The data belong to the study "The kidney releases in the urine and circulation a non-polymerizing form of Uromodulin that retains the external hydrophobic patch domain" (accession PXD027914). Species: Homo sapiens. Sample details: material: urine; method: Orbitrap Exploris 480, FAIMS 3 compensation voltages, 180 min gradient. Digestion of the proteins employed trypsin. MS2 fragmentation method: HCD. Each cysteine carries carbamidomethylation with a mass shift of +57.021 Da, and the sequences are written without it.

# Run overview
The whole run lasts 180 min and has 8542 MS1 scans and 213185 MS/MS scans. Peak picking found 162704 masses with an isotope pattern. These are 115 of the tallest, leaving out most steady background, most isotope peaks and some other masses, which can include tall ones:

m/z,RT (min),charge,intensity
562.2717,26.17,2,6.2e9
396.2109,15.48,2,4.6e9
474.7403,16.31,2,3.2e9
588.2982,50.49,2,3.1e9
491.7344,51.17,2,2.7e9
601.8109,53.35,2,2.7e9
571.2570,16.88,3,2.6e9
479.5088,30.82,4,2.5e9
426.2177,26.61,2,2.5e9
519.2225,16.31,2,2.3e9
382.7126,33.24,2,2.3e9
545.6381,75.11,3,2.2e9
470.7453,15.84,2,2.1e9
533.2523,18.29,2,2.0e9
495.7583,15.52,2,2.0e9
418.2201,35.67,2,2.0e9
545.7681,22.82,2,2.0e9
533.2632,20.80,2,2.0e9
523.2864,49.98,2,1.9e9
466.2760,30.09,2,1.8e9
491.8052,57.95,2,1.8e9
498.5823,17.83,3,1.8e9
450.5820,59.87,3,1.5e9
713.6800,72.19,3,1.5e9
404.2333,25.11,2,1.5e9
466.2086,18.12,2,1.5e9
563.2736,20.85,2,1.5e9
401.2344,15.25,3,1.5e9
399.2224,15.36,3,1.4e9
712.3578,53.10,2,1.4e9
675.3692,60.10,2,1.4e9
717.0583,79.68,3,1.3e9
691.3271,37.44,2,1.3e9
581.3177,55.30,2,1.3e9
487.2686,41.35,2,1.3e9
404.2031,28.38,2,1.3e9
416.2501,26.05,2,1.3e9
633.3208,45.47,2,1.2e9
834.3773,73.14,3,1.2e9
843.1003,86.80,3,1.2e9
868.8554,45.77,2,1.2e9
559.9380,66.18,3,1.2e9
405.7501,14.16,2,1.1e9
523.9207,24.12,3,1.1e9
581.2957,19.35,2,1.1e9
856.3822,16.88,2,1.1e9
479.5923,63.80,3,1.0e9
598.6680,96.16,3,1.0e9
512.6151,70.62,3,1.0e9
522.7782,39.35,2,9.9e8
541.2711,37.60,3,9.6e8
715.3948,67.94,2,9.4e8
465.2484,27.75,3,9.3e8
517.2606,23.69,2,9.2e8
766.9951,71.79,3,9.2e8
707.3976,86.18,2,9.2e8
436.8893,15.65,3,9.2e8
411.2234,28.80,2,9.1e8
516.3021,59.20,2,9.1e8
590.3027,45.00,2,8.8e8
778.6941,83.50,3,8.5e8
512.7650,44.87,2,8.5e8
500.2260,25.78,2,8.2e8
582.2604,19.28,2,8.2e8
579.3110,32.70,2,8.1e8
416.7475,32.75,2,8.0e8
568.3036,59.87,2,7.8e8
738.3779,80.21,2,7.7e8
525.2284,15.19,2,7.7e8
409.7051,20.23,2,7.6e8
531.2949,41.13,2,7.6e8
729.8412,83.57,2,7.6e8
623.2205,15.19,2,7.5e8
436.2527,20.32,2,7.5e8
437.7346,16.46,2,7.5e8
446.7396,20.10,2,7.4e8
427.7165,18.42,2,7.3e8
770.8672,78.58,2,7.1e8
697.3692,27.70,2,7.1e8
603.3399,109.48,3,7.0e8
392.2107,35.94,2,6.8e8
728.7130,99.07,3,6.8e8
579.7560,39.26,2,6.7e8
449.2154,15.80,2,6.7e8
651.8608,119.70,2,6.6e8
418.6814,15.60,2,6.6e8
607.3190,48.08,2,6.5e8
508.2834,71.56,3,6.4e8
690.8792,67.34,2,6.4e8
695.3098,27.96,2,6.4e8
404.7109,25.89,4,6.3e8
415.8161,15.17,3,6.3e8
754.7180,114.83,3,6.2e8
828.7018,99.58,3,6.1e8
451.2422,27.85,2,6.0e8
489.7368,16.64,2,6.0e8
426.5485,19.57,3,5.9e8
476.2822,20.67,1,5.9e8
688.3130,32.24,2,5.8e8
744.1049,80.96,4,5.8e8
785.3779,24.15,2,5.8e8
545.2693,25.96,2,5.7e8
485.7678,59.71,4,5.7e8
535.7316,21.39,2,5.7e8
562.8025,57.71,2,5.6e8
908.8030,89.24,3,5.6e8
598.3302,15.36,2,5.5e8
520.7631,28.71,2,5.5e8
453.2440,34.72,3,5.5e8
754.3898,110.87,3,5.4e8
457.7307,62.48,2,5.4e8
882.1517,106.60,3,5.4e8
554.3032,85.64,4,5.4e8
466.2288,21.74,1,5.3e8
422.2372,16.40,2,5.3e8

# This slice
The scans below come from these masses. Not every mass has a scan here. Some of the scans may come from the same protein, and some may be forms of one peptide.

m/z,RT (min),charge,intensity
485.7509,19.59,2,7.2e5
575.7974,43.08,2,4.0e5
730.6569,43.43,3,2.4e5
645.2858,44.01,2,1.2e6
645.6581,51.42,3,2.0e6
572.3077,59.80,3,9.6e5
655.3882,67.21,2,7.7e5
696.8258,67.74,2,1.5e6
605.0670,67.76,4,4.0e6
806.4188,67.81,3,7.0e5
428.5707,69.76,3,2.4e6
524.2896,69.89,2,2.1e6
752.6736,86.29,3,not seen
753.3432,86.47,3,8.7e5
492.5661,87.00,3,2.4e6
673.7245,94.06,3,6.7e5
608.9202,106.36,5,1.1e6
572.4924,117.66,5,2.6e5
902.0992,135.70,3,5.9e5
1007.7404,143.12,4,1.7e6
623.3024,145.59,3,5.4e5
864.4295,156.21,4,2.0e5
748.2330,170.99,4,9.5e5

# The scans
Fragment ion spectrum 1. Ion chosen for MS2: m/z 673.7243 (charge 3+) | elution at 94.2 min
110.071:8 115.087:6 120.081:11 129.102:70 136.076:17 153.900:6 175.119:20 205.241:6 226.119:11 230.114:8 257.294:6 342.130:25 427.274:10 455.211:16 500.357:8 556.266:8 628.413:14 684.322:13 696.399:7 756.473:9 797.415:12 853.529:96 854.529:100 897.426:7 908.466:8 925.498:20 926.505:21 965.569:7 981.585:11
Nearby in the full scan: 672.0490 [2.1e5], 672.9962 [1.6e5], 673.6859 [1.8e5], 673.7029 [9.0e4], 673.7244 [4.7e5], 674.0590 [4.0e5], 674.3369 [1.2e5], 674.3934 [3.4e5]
Explained peaks: 175.119 y1, 500.357 y4, 628.413 y5, 756.473 y6, 853.529 y7, 981.585 y8, 696.399 b6, 925.498 b8, 908.466 b8-NH3, 342.130 internal PED, 455.211 internal PEDI, 556.266 internal PEDIT, 684.322 internal PEDITQ, 854.529 y7 iso1, 926.505 b8 iso1
Interpretation: LKPEDITQIQPQQLVLR
Chance of being right: 98%

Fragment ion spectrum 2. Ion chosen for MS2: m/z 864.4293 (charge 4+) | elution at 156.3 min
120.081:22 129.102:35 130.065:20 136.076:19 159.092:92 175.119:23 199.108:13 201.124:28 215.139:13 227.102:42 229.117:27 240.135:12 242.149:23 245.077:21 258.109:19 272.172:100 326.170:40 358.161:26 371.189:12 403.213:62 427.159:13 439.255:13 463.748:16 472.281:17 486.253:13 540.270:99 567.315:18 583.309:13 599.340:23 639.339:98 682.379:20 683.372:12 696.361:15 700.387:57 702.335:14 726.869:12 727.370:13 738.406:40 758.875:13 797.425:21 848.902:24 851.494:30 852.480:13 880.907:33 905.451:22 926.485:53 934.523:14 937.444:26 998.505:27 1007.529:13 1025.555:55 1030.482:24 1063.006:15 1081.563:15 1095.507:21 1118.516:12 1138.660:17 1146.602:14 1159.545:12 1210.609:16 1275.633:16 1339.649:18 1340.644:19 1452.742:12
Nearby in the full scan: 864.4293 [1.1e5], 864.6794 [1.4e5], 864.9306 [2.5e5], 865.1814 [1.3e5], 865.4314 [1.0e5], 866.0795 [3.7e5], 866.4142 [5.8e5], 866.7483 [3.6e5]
Explained peaks: 175.119 y1, 272.172 y2, 403.213 y3, 540.270 y4, 639.339 y5, 738.406 y6, 851.494 y7, 702.335 y11++, 758.875 y12++, 880.907 y14++, 937.444 y15++, 1030.482 y16++, 229.117 b2, 486.253 b4, 599.340 b5, 700.387 b6, 926.485 b8, 463.748 b8++, 1025.555 b9, 1081.563 y9-CH4SO, 1210.609 y10-CH4SO, 1339.649 y11-CH4SO, 1452.742 y12-CH4SO, 726.869 y12-CH4SO++, 848.902 y14-CH4SO++, 905.451 y15-CH4SO++, 682.379 b6-H2O, 683.372 b6-NH3, 1007.529 b9-H2O, 201.124 a2, 199.108 internal TP, 215.139 internal LT, 227.102 internal PE, 242.149 internal LQ, 245.077 internal DE, 258.109 internal QE, 326.170 internal PEV, 358.161 internal LDE, 439.255 internal PEVL, 567.315 internal PEVLQ, 696.361 internal PEVLQE, 159.092 immonium W, 727.370 y12-CH4SO++ iso1, 1340.644 y11-CH4SO iso1
Interpretation: VEKELTPEVLQEWLDELEEM[+15.9949]M[+15.9949]LVVHMPR
Chance of being right: 99%

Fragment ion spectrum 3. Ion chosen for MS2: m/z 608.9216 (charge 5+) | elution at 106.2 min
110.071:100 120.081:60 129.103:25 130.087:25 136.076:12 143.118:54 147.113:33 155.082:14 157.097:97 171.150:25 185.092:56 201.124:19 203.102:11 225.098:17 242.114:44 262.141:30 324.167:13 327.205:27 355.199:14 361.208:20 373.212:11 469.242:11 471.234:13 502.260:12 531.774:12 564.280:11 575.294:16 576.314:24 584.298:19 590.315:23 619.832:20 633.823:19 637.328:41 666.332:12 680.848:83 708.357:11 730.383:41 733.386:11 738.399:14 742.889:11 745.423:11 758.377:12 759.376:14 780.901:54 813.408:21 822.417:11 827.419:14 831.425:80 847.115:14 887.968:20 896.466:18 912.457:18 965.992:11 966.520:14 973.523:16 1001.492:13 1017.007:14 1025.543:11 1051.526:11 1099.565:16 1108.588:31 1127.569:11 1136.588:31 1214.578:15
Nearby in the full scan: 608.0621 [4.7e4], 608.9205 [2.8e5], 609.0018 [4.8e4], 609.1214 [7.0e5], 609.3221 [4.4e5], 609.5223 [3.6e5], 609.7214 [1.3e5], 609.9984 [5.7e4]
Explained peaks: 147.113 y1, 262.141 y2, 361.208 y3, 745.423 y6, 373.212 y6++, 973.523 y8, 1136.588 y9, 637.328 y10++, 680.848 y11++, 730.383 y12++, 780.901 y13++, 831.425 y14++, 887.968 y15++, 1108.588 y20++, 847.115 y23+++, 185.092 b2, 242.114 b3, 355.199 b4, 502.260 b5, 584.298 b12++, 633.823 b13++, 129.103 y1-H2O, 130.087 y1-NH3, 822.417 y14-H2O++, 1051.526 y19-NH3++, 1099.565 y20-H2O++, 575.294 b12-H2O++, 1025.543 b20-H2O++, 157.097 a2, 327.205 a4, 155.082 internal PG, 201.124 internal TV, 203.102 internal TT, 225.098 internal SH, 324.167 internal SVH, 471.234 internal FSVH, 110.071 immonium H, 120.081 immonium F, 136.076 immonium Y
Interpretation: SPGLFSVHPSTGVITTVSHYLDREVVDK
Chance of being right: 99%

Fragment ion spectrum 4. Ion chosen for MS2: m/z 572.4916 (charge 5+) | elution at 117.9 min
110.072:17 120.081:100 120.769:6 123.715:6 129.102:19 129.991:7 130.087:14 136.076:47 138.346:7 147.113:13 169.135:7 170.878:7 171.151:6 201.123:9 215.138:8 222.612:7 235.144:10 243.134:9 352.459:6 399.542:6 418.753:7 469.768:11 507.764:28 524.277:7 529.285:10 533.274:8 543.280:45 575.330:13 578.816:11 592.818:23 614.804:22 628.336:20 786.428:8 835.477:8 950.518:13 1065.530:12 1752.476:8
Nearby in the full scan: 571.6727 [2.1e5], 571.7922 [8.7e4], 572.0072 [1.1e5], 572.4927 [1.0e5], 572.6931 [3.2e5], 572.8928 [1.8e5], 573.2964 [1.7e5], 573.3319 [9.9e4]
Explained peaks: 147.113 y1, 575.330 y4, 835.477 y6, 950.518 y7, 1065.530 y8, 533.274 y8++, 614.804 y9++, 243.134 b2, 786.428 b7, 507.764 b9++, 543.280 b10++, 592.818 b11++, 628.336 b12++, 129.102 y1-H2O, 130.087 y1-NH3, 215.138 a2, 110.072 immonium H, 120.081 immonium F, 136.076 immonium Y
Interpretation: LELVHHGPMAVAFEVYDDFLHYKK
Chance of being right: 99%

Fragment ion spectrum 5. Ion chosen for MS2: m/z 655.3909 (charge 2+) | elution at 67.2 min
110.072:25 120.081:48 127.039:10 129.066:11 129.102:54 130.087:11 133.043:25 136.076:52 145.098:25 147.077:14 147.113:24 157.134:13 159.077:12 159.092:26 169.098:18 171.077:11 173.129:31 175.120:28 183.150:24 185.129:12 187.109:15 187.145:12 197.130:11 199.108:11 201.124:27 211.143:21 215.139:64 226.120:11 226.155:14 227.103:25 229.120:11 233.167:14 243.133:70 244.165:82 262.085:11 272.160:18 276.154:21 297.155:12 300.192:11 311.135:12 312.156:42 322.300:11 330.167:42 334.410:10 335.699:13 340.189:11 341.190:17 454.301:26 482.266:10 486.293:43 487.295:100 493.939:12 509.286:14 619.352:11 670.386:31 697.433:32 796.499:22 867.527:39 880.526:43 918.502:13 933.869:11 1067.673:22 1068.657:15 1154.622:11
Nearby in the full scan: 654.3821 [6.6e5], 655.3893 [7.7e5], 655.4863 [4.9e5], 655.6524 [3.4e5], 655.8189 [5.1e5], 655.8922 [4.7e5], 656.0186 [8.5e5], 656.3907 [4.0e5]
Explained peaks: 147.113 y1, 244.165 y2, 454.301 y4, 697.433 y7, 796.499 y8, 867.527 y9, 243.133 b2, 330.167 b3, 129.102 y1-H2O, 130.087 y1-NH3, 226.155 y2-H2O, 312.156 b3-H2O, 215.139 a2, 272.160 internal SIA
Interpretation: IESIAVAATPIPK
Chance of being right: 99%

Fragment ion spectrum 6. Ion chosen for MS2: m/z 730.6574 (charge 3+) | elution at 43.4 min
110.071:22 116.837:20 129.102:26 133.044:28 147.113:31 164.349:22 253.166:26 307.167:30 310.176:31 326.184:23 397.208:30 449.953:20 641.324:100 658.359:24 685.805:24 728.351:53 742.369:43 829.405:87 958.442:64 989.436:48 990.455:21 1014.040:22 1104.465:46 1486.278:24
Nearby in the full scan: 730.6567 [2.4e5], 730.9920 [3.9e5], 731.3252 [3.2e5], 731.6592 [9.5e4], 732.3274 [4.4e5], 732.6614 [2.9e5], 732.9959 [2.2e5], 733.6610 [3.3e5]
Explained peaks: 147.113 y1, 310.176 y2, 397.208 y3, 989.436 y8, 1104.465 y9, 641.324 b5, 742.369 b6, 829.405 b7, 958.442 b8, 129.102 y1-H2O, 253.166 b2-NH3, 133.044 immonium C(cam)
Interpretation: LRNPCTSEQN[+0.9840]CTSPFSYK
Chance of being right: 90%

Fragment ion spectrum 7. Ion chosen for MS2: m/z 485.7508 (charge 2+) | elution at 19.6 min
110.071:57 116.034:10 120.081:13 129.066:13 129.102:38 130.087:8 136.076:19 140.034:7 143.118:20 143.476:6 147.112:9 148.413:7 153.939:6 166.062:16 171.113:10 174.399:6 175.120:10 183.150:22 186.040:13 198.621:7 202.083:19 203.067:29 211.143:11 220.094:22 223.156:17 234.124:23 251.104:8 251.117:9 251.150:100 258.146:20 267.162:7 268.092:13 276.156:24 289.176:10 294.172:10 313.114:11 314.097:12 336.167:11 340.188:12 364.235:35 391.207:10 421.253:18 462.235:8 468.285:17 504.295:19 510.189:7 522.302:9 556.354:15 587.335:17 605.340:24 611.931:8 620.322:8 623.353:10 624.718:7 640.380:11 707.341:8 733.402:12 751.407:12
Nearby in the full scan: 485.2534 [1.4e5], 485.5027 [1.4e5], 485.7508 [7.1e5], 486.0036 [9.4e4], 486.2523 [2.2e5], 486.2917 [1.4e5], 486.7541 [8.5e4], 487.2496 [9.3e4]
Explained peaks: 220.094 y2, 251.150 b2, 364.235 b3, 421.253 b4, 522.302 b5, 623.353 b6, 751.407 b7, 202.083 y2-H2O, 203.067 y2-NH3, 504.295 b5-H2O, 605.340 b6-H2O, 733.402 b7-H2O, 223.156 a2, 143.118 internal LG-CO, 171.113 internal LG, 110.071 immonium H
Interpretation: LHLGTTQNS
Chance of being right: 99%

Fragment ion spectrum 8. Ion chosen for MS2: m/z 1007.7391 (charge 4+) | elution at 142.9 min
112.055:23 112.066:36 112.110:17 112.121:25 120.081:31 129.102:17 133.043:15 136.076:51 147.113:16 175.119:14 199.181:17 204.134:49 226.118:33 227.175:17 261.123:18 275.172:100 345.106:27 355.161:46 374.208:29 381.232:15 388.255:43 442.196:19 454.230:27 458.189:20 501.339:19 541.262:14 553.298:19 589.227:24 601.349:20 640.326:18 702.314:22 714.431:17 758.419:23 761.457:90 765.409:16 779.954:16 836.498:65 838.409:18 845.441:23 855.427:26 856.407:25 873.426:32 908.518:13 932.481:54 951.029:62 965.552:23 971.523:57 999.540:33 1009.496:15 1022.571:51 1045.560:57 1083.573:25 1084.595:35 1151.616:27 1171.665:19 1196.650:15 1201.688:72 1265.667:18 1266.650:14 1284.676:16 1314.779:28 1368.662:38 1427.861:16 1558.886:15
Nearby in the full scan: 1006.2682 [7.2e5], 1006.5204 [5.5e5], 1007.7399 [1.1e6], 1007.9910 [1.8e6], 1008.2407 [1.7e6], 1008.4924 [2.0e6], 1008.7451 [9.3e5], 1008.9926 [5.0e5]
Explained peaks: 147.113 y1, 204.134 y2, 275.172 y3, 388.255 y4, 501.339 y5, 761.457 y7, 381.232 y7++, 908.518 y8, 965.552 y9, 1022.571 y10, 1151.616 y11, 1368.662 y13, 227.175 b2, 873.426 b8, 1083.573 b10, 1196.650 b11, 129.102 y1-H2O, 855.427 b8-H2O, 856.407 b8-NH3, 1265.667 b12-H2O, 1266.650 b12-NH3, 199.181 a2, 845.441 a8, 355.161 internal PQE, 374.208 internal PYL, 442.196 internal SPQE, 454.230 internal PQEV, 553.298 internal PQEVV, 640.326 internal PQEVVS, 120.081 immonium F, 133.043 immonium C(cam), 136.076 immonium Y
Interpretation: ILTN[+0.9840]NSQTPILSPQEVVSCSQYAQGCEGGFPYLIAGK
Chance of being right: 40%
Competing matches: ILTNN[+0.9840]SQTPILSPQEVVSCSQYAQGCEGGFPYLIAGK [40%]; ILTNNSQ[+0.9840]TPILSPQEVVSCSQYAQGCEGGFPYLIAGK [5%]

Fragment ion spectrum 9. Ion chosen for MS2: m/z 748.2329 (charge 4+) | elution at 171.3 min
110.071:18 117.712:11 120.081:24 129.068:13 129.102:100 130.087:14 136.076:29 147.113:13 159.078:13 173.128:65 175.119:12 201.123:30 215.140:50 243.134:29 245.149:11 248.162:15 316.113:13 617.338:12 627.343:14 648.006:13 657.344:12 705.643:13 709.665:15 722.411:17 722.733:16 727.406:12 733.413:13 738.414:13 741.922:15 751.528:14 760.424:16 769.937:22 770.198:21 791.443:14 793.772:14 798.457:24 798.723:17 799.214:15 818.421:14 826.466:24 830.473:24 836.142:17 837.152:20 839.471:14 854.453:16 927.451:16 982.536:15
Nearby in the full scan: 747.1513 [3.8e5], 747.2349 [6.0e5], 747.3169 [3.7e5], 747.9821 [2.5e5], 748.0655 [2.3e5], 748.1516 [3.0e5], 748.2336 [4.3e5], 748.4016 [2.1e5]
Explained peaks: -
Interpretation: not identified

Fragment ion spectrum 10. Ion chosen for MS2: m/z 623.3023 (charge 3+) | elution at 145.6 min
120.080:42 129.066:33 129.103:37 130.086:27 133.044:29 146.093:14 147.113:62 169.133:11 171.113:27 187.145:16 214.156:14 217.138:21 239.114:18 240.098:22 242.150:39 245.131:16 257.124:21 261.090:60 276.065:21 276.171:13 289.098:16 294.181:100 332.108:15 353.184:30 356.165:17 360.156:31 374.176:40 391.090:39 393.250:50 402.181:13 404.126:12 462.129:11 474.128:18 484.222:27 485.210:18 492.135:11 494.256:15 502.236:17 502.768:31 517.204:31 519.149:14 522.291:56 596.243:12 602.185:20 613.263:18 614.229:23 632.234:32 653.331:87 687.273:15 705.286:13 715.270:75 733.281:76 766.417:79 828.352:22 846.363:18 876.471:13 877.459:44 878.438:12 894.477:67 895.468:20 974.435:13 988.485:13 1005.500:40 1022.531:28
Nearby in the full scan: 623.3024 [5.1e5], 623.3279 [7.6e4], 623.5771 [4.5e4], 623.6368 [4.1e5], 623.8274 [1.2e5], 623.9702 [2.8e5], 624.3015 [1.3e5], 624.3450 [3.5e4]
Explained peaks: 147.113 y1, 294.181 y2, 393.250 y3, 522.291 y4, 653.331 y5, 766.417 y6, 894.477 y7, 1022.531 y8, 171.113 b2, 242.150 b3, 402.181 b4, 517.204 b5, 632.234 b6, 733.281 b7, 846.363 b8, 129.103 y1-H2O, 130.086 y1-NH3, 276.171 y2-H2O, 876.471 y7-H2O, 1005.500 y8-NH3, 502.768 y8-H2O++, 614.229 b6-H2O, 715.270 b7-H2O, 828.352 b8-H2O, 214.156 a3, 705.286 a7, 129.066 internal GA, 217.138 internal LM-CO, 245.131 internal LM, 257.124 internal QQ, 261.090 internal ME, 276.065 internal CN[+0.9840], 289.098 internal GAC, 332.108 internal N[+0.9840]DT, 356.165 internal LME-H2O, 360.156 internal MEV, 374.176 internal LME, 391.090 internal CN[+0.9840]D, 404.126 internal GACN[+0.9840], 462.129 internal ACN[+0.9840]D, 502.236 internal QLME, 120.080 immonium F, 133.044 immonium C(cam)
Interpretation: LGACN[+0.9840]DTLQQLMEVFK
Chance of being right: 98%

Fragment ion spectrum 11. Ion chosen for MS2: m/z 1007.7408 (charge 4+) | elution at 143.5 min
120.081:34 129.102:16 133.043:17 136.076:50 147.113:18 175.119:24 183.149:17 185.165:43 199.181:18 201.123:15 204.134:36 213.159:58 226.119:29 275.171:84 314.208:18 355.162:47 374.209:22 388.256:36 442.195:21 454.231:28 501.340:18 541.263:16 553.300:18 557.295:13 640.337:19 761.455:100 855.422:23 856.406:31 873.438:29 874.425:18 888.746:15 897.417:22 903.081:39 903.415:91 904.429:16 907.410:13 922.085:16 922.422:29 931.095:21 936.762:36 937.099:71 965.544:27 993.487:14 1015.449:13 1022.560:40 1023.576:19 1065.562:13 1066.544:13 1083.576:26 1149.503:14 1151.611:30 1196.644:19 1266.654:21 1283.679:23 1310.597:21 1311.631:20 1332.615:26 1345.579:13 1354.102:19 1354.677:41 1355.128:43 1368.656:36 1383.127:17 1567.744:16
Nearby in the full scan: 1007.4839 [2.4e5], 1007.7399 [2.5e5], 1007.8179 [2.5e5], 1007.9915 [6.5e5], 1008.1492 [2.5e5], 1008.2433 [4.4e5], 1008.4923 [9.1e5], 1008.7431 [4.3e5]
Explained peaks: 147.113 y1, 204.134 y2, 275.171 y3, 388.256 y4, 501.340 y5, 761.455 y7, 965.544 y9, 1022.560 y10, 1151.611 y11, 1311.631 y12, 1368.656 y13, 1567.744 y15, 557.295 b5, 873.438 b8, 1083.576 b10, 1196.644 b11, 1283.679 b12, 129.102 y1-H2O, 855.422 b8-H2O, 856.406 b8-NH3, 1065.562 b10-H2O, 1066.544 b10-NH3, 1266.654 b12-NH3, 199.181 a2, 201.123 internal LS, 226.119 internal PQ, 314.208 internal ILS, 355.162 internal PQE, 374.209 internal PYL, 442.195 internal SPQE, 454.231 internal PQEV, 553.300 internal PQEVV, 120.081 immonium F, 133.043 immonium C(cam), 136.076 immonium Y
Interpretation: ILTNN[+0.9840]SQTPILSPQEVVSCSQYAQGCEGGFPYLIAGK
Chance of being right: 55%
Competing matches: ILTN[+0.9840]NSQTPILSPQEVVSCSQYAQGCEGGFPYLIAGK [30%]

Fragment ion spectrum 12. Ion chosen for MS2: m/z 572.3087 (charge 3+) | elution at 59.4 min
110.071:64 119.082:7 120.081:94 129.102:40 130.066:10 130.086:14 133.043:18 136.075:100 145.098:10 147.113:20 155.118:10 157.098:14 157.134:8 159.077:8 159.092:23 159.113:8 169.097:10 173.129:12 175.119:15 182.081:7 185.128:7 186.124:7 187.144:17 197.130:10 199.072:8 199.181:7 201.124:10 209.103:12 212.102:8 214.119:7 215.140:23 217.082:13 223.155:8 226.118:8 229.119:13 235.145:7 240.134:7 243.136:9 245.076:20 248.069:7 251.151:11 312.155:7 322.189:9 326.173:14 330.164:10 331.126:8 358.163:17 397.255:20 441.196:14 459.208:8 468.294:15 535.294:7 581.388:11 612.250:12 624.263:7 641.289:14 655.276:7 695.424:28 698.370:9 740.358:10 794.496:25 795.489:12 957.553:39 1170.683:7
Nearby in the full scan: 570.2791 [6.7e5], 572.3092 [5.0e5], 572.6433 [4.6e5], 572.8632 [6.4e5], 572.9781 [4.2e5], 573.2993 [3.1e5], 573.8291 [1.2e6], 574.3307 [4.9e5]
Explained peaks: 147.113 y1, 397.255 y3, 468.294 y4, 581.388 y5, 695.424 y6, 794.496 y7, 957.553 y8, 1170.683 y10, 157.098 b2, 130.086 y1-NH3, 240.134 b3-H2O, 641.289 b7-H2O, 740.358 b8-H2O, 129.102 a2, 157.134 internal IA-CO, 159.077 internal GT, 185.128 internal IA, 186.124 internal NV-CO, 199.072 internal SE-H2O, 209.103 internal AH, 214.119 internal NV, 217.082 internal SE, 223.155 internal HL-CO, 251.151 internal HL, 322.189 internal IAH, 331.126 internal SEN, 110.071 immonium H, 136.075 immonium Y
Interpretation: VGTASENVYVNIAHLK
Chance of being right: 99%

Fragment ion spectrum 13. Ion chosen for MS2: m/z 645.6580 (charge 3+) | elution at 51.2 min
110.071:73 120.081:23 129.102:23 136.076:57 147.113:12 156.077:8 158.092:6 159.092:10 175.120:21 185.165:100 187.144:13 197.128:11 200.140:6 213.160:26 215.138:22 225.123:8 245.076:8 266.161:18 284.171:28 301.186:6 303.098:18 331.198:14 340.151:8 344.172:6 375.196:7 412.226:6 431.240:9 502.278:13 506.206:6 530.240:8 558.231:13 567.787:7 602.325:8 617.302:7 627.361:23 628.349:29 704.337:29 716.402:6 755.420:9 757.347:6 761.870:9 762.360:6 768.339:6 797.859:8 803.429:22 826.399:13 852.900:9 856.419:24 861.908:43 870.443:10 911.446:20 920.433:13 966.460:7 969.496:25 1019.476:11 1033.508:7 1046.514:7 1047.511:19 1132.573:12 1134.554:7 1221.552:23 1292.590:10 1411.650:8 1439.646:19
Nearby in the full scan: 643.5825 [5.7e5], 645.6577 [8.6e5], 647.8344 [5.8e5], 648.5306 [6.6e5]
Explained peaks: 147.113 y1, 284.171 y2, 431.240 y3, 502.278 y4, 617.302 y5, 704.337 y6, 966.460 y8, 761.870 y13++, 861.908 y15++, 911.446 y16++, 213.160 b2, 856.419 b8, 969.496 b9, 1132.573 b10, 826.399 b15++, 129.102 y1-H2O, 266.161 y2-H2O, 1292.590 y11-NH3, 852.900 y15-H2O++, 185.165 a2, 110.071 immonium H, 120.081 immonium F, 136.076 immonium Y
Interpretation: IVAEGRDDLYVSDAFHK
Chance of being right: 99%

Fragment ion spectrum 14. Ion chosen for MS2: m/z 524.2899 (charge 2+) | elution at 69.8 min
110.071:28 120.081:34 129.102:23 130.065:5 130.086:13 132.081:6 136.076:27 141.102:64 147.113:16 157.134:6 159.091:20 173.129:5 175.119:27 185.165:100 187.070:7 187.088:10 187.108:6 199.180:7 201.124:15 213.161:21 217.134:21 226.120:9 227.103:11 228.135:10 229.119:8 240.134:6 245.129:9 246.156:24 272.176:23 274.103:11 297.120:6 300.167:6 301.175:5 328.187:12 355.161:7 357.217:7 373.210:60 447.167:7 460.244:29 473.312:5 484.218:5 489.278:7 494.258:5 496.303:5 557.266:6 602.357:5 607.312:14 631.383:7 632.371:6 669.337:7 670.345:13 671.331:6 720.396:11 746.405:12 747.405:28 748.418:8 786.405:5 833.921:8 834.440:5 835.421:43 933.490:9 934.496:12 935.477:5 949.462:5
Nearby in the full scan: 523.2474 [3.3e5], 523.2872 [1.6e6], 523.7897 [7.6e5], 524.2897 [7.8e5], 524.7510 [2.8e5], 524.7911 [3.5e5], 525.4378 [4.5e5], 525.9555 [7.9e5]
Explained peaks: 147.113 y1, 373.210 y3, 460.244 y4, 607.312 y5, 720.396 y6, 835.421 y7, 934.496 y8, 213.161 b2, 328.187 b3, 129.102 y1-H2O, 130.086 y1-NH3, 185.165 a2, 120.081 immonium F
Interpretation: LVDLFSPEK
Chance of being right: 99%

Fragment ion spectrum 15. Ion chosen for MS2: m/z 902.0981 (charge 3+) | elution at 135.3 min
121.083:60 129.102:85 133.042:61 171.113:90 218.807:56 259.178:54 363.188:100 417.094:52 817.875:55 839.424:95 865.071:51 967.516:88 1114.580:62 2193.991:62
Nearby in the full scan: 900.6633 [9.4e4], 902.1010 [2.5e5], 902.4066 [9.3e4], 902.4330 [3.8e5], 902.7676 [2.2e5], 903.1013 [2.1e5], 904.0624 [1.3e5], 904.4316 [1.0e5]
Explained peaks: 363.188 y3, 839.424 y7, 967.516 y8, 1114.580 y9, 171.113 b2, 129.102 y1-H2O, 133.042 immonium C(cam)
Interpretation: LGACN[+0.9840]DTLQQLM[+15.9949]EVFKFDTISEK
Chance of being right: 40%
Competing matches: LGACNDTLQ[+0.9840]QLM[+15.9949]EVFKFDTISEK [10%]; LGACNDTLQQ[+0.9840]LM[+15.9949]EVFKFDTISEK [10%]

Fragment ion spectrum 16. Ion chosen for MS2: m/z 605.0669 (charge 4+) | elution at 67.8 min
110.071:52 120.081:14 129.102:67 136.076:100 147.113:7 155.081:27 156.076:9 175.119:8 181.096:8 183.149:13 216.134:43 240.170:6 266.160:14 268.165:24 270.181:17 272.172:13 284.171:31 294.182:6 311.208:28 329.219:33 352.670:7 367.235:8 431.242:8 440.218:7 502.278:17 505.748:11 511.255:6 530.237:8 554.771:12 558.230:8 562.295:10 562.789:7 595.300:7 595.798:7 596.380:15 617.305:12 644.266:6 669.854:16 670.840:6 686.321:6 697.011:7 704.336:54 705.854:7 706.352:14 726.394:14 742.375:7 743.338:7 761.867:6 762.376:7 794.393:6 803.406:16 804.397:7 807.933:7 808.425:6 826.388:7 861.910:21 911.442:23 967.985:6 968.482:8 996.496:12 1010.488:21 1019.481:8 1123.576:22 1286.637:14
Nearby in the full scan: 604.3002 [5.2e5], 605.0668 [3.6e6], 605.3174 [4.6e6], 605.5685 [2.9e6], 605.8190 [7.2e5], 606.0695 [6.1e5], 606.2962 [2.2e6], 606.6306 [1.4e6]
Relative to scan 13, the neutral mass is about 482.29 Da heavier. Recurring here: scan 13's y2, y3, y4, y5, y6, y13++, y15++ and y16++.
Explained peaks: 147.113 y1, 284.171 y2, 431.242 y3, 502.278 y4, 617.305 y5, 704.336 y6, 352.670 y6++, 803.406 y7, 761.867 y13++, 826.388 y14++, 861.910 y15++, 911.442 y16++, 967.985 y17++, 996.496 y18++, 697.011 y19+++, 216.134 b2, 329.219 b3, 596.380 b6, 669.854 b13++, 726.394 b14++, 807.933 b15++, 129.102 y1-H2O, 266.160 y2-H2O, 686.321 y6-H2O, 311.208 b3-H2O, 155.081 internal PG, 268.165 internal LPG, 270.181 internal GIV, 367.235 internal PGIV, 110.071 immonium H, 120.081 immonium F, 136.076 immonium Y, 968.482 y17++ iso1
Interpretation: SKLPGIVAEGRDDLYVSDAFHK
Chance of being right: 99%

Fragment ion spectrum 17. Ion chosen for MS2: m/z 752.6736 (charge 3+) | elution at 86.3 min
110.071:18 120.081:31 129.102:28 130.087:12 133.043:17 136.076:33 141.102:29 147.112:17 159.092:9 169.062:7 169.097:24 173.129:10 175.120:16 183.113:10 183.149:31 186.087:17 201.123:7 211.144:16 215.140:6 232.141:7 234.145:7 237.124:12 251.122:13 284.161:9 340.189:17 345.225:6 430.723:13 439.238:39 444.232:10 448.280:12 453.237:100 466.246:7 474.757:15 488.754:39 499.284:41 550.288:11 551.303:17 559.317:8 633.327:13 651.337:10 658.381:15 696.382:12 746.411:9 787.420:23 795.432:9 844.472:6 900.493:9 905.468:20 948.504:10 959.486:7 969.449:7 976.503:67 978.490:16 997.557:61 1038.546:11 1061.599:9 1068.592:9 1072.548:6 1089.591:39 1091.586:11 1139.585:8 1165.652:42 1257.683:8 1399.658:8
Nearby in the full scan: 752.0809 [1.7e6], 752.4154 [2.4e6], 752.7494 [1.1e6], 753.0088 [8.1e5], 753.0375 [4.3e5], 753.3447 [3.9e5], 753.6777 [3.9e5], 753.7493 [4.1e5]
Explained peaks: 175.120 y1, 232.141 y2, 345.225 y3, 559.317 y5, 696.382 y6, 795.432 y7, 1038.546 y9, 1139.585 y10, 201.123 b2, 183.113 b2-H2O, 284.161 b3-H2O, 173.129 a2, 110.071 immonium H, 133.043 immonium C(cam), 136.076 immonium Y, 159.092 immonium W
Interpretation: VTTYCN[+0.9840]ETM[+15.9949]TGWVHDVLGR
Chance of being right: 85%

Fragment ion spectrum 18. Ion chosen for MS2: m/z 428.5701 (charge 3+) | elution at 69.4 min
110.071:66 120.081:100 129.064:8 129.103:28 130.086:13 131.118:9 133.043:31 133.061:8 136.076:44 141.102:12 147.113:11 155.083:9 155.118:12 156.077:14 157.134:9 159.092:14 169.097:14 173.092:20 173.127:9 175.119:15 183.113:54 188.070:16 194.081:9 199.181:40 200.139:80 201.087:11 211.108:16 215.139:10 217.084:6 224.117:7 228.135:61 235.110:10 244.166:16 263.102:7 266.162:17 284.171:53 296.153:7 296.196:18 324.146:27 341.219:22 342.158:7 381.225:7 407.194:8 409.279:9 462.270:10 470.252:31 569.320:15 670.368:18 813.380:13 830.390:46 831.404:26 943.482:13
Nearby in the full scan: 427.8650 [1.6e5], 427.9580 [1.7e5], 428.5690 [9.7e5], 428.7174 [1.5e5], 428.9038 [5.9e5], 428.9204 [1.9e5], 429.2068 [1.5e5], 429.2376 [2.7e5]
Explained peaks: 147.113 y1, 284.171 y2, 470.252 y3, 569.320 y4, 670.368 y5, 830.390 y6, 943.482 y7, 228.135 b2, 341.219 b3, 129.103 y1-H2O, 130.086 y1-NH3, 266.162 y2-H2O, 813.380 y6-NH3, 211.108 b2-NH3, 200.139 a2, 296.153 internal WH-CO, 324.146 internal WH, 110.071 immonium H, 133.043 immonium C(cam), 159.092 immonium W
Interpretation: LNLICTVWHK
Chance of being right: 99%

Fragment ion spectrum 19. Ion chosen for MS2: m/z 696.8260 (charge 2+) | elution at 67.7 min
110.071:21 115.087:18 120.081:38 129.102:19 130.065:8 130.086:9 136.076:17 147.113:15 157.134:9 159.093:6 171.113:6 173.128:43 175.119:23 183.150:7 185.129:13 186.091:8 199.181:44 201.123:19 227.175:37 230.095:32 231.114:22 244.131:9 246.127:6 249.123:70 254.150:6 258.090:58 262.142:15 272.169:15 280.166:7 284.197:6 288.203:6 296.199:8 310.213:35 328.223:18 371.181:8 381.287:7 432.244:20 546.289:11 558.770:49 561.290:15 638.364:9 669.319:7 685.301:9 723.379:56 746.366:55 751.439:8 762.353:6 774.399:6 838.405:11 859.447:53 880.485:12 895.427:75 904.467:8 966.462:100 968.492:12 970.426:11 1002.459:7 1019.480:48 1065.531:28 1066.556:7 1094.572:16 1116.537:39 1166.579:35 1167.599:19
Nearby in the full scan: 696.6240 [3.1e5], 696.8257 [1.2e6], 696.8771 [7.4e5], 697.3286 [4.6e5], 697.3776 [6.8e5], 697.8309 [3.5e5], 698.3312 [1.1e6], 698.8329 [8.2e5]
Explained peaks: 147.113 y1, 262.142 y2, 432.244 y4, 561.290 y5, 746.366 y7, 859.447 y8, 1019.480 y9, 1116.537 y10, 558.770 y10++, 129.102 y1-H2O, 130.086 y1-NH3, 244.131 y2-H2O, 1002.459 y9-NH3, 249.123 a2, 120.081 immonium F
Interpretation: EFPCLGQEGLDK
Chance of being right: 99%

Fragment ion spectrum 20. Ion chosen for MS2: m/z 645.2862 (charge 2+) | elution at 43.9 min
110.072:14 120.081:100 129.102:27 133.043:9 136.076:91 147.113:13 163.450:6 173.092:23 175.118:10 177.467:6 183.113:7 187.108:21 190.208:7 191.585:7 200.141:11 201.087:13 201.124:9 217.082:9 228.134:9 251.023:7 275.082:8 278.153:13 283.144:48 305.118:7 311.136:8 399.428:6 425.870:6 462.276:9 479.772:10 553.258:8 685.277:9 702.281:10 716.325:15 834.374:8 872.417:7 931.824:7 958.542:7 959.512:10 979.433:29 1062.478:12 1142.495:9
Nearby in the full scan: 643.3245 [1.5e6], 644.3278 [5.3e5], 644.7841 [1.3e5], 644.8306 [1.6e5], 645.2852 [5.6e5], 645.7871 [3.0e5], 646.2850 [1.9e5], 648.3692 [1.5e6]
Explained peaks: 147.113 y1, 278.153 y2, 462.276 y4, 979.433 y9, 1142.495 y10, 311.136 b2, 129.102 y1-H2O, 283.144 a2, 173.092 internal EA-CO, 201.087 internal EA, 275.082 internal CN, 120.081 immonium F, 133.043 immonium C(cam), 136.076 immonium Y
Interpretation: FYGGCNEALMK
Chance of being right: 99%

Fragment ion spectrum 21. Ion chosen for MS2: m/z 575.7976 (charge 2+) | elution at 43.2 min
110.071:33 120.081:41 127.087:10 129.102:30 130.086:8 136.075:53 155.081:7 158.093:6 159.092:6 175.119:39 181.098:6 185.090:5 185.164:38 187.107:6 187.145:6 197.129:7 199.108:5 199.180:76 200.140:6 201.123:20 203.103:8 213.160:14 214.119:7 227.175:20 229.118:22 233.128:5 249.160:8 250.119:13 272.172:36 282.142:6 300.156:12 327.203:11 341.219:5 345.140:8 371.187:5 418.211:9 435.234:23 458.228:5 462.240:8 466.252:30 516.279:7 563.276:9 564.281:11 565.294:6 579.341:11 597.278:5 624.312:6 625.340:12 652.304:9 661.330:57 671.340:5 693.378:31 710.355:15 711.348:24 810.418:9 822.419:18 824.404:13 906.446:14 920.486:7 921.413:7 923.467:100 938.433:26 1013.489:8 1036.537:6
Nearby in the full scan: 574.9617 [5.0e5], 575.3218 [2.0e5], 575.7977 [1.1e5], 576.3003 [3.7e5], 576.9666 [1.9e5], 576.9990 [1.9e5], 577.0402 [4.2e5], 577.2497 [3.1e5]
Explained peaks: 175.119 y1, 435.234 y3, 564.281 y4, 661.330 y5, 824.404 y6, 938.433 y7, 213.160 b2, 327.203 b3, 158.093 y1-NH3, 418.211 y3-NH3, 921.413 y7-NH3, 185.164 a2, 136.075 immonium Y
Interpretation: LVNYPEPYR
Chance of being right: 99%

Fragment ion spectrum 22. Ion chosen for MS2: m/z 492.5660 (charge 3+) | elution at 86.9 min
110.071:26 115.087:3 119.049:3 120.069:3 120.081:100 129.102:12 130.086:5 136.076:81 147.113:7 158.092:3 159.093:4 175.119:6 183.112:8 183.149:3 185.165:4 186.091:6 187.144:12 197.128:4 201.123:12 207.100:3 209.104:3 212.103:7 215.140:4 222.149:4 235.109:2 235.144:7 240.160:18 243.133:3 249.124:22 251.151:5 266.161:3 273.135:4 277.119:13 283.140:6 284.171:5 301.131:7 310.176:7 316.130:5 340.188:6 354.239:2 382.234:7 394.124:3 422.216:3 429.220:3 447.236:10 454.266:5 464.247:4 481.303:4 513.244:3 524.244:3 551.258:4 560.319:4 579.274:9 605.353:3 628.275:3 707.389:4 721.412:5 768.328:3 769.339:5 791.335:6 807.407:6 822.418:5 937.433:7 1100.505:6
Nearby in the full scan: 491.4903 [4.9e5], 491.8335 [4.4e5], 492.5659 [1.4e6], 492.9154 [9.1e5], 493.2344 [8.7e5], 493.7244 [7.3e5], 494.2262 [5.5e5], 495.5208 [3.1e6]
Explained peaks: 147.113 y1, 310.176 y2, 447.236 y3, 560.319 y4, 707.389 y5, 822.418 y6, 937.433 y7, 1100.505 y8, 277.119 b2, 129.102 y1-H2O, 130.086 y1-NH3, 249.124 a2, 251.151 internal LH, 273.135 internal HY-CO, 301.131 internal HY, 394.124 internal YDD, 513.244 internal DFLH, 110.071 immonium H, 120.081 immonium F, 136.076 immonium Y
Interpretation: FEVYDDFLHYK
Chance of being right: 99%

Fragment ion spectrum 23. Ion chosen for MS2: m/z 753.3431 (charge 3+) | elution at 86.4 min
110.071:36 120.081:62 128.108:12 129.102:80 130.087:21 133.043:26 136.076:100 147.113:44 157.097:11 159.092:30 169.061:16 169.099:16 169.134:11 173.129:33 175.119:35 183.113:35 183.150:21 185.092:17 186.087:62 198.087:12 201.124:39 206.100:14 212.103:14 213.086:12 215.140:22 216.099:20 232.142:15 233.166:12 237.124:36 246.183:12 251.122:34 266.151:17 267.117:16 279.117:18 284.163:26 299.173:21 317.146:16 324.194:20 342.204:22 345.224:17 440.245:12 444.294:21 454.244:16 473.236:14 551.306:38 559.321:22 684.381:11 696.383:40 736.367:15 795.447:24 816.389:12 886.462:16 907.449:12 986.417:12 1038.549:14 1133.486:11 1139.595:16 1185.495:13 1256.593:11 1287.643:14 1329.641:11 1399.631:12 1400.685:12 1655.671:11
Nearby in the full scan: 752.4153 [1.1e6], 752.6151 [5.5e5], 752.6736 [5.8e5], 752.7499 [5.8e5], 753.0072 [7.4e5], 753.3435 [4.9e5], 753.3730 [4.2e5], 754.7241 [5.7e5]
Explained peaks: 175.119 y1, 232.142 y2, 345.224 y3, 444.294 y4, 559.321 y5, 696.383 y6, 795.447 y7, 1038.549 y9, 1139.595 y10, 201.124 b2, 183.113 b2-H2O, 284.163 b3-H2O, 173.129 a2, 110.071 immonium H, 133.043 immonium C(cam), 136.076 immonium Y, 159.092 immonium W
Interpretation: VTTYCN[+0.9840]ETM[+15.9949]TGWVHDVLGR picked at isotope +2
Chance of being right: 90%

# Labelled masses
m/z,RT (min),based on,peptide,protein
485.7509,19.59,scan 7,LHLGTTQNS,VPS4B
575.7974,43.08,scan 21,LVNYPEPYR,GALC
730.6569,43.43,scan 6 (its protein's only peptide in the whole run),LRNPCTSEQN[+0.9840]CTSPFSYK,ITGB1 (rests on one peptide)
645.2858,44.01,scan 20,FYGGCNEALMK,CTSC
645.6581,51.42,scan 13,IVAEGRDDLYVSDAFHK,SERPINC1
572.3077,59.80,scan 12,VGTASENVYVNIAHLK,CTSC
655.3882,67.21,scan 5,IESIAVAATPIPK,CTSC
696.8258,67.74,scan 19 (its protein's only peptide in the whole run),EFPCLGQEGLDK,KCNK5 (rests on one peptide)
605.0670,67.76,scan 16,SKLPGIVAEGRDDLYVSDAFHK,SERPINC1
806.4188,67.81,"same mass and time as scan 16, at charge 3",SKLPGIVAEGRDDLYVSDAFHK,SERPINC1
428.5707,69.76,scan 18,LNLICTVWHK,CD160
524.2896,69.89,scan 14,LVDLFSPEK,SERPINC1
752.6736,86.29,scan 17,VTTYCN[+0.9840]ETM[+15.9949]TGWVHDVLGR,CTSC
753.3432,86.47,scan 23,VTTYCN[+0.9840]ETM[+15.9949]TGWVHDVLGR picked at isotope +2,CTSC
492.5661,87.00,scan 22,FEVYDDFLHYK,CTSC
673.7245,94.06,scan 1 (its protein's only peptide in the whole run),LKPEDITQIQPQQLVLR,ITGB1 (rests on one peptide)
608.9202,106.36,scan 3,SPGLFSVHPSTGVITTVSHYLDREVVDK,"DSC3, a contaminant"
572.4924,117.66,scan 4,LELVHHGPMAVAFEVYDDFLHYKK,CTSC
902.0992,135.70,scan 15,LGACN[+0.9840]DTLQQLM[+15.9949]EVFKFDTISEK (only a guess),"SERPINC1, if the peptide is right"
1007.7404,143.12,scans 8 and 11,ILTNN[+0.9840]SQTPILSPQEVVSCSQYAQGCEGGFPYLIAGK (site uncertain),CTSC
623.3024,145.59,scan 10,LGACN[+0.9840]DTLQQLMEVFK,SERPINC1
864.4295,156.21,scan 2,VEKELTPEVLQEWLDELEEM[+15.9949]M[+15.9949]LVVHMPR,SERPINC1
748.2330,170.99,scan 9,unknown,-

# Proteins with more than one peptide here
- Scans 1 and 6: 2 peptides of Integrin beta-1 (ITGB1, P05556). These scans cover residues 106-122 and 203-220 of its 798 residues.
- Scans 2, 10, 13, 14 and 16: 5 peptides of Antithrombin-III (SERPINC1, P01008). These scans cover residues 124-139, 327-354 and 372-402 of its 464 residues. Scan 15 may belong here too.
- Scans 4, 5, 8, 11, 12, 17, 20, 22 and 23: 7 peptides of Dipeptidyl peptidase 1 (CTSC, P53634). These scans cover residues 114-132, 142-157, 273-309, 351-385 and 450-462 of its 463 residues.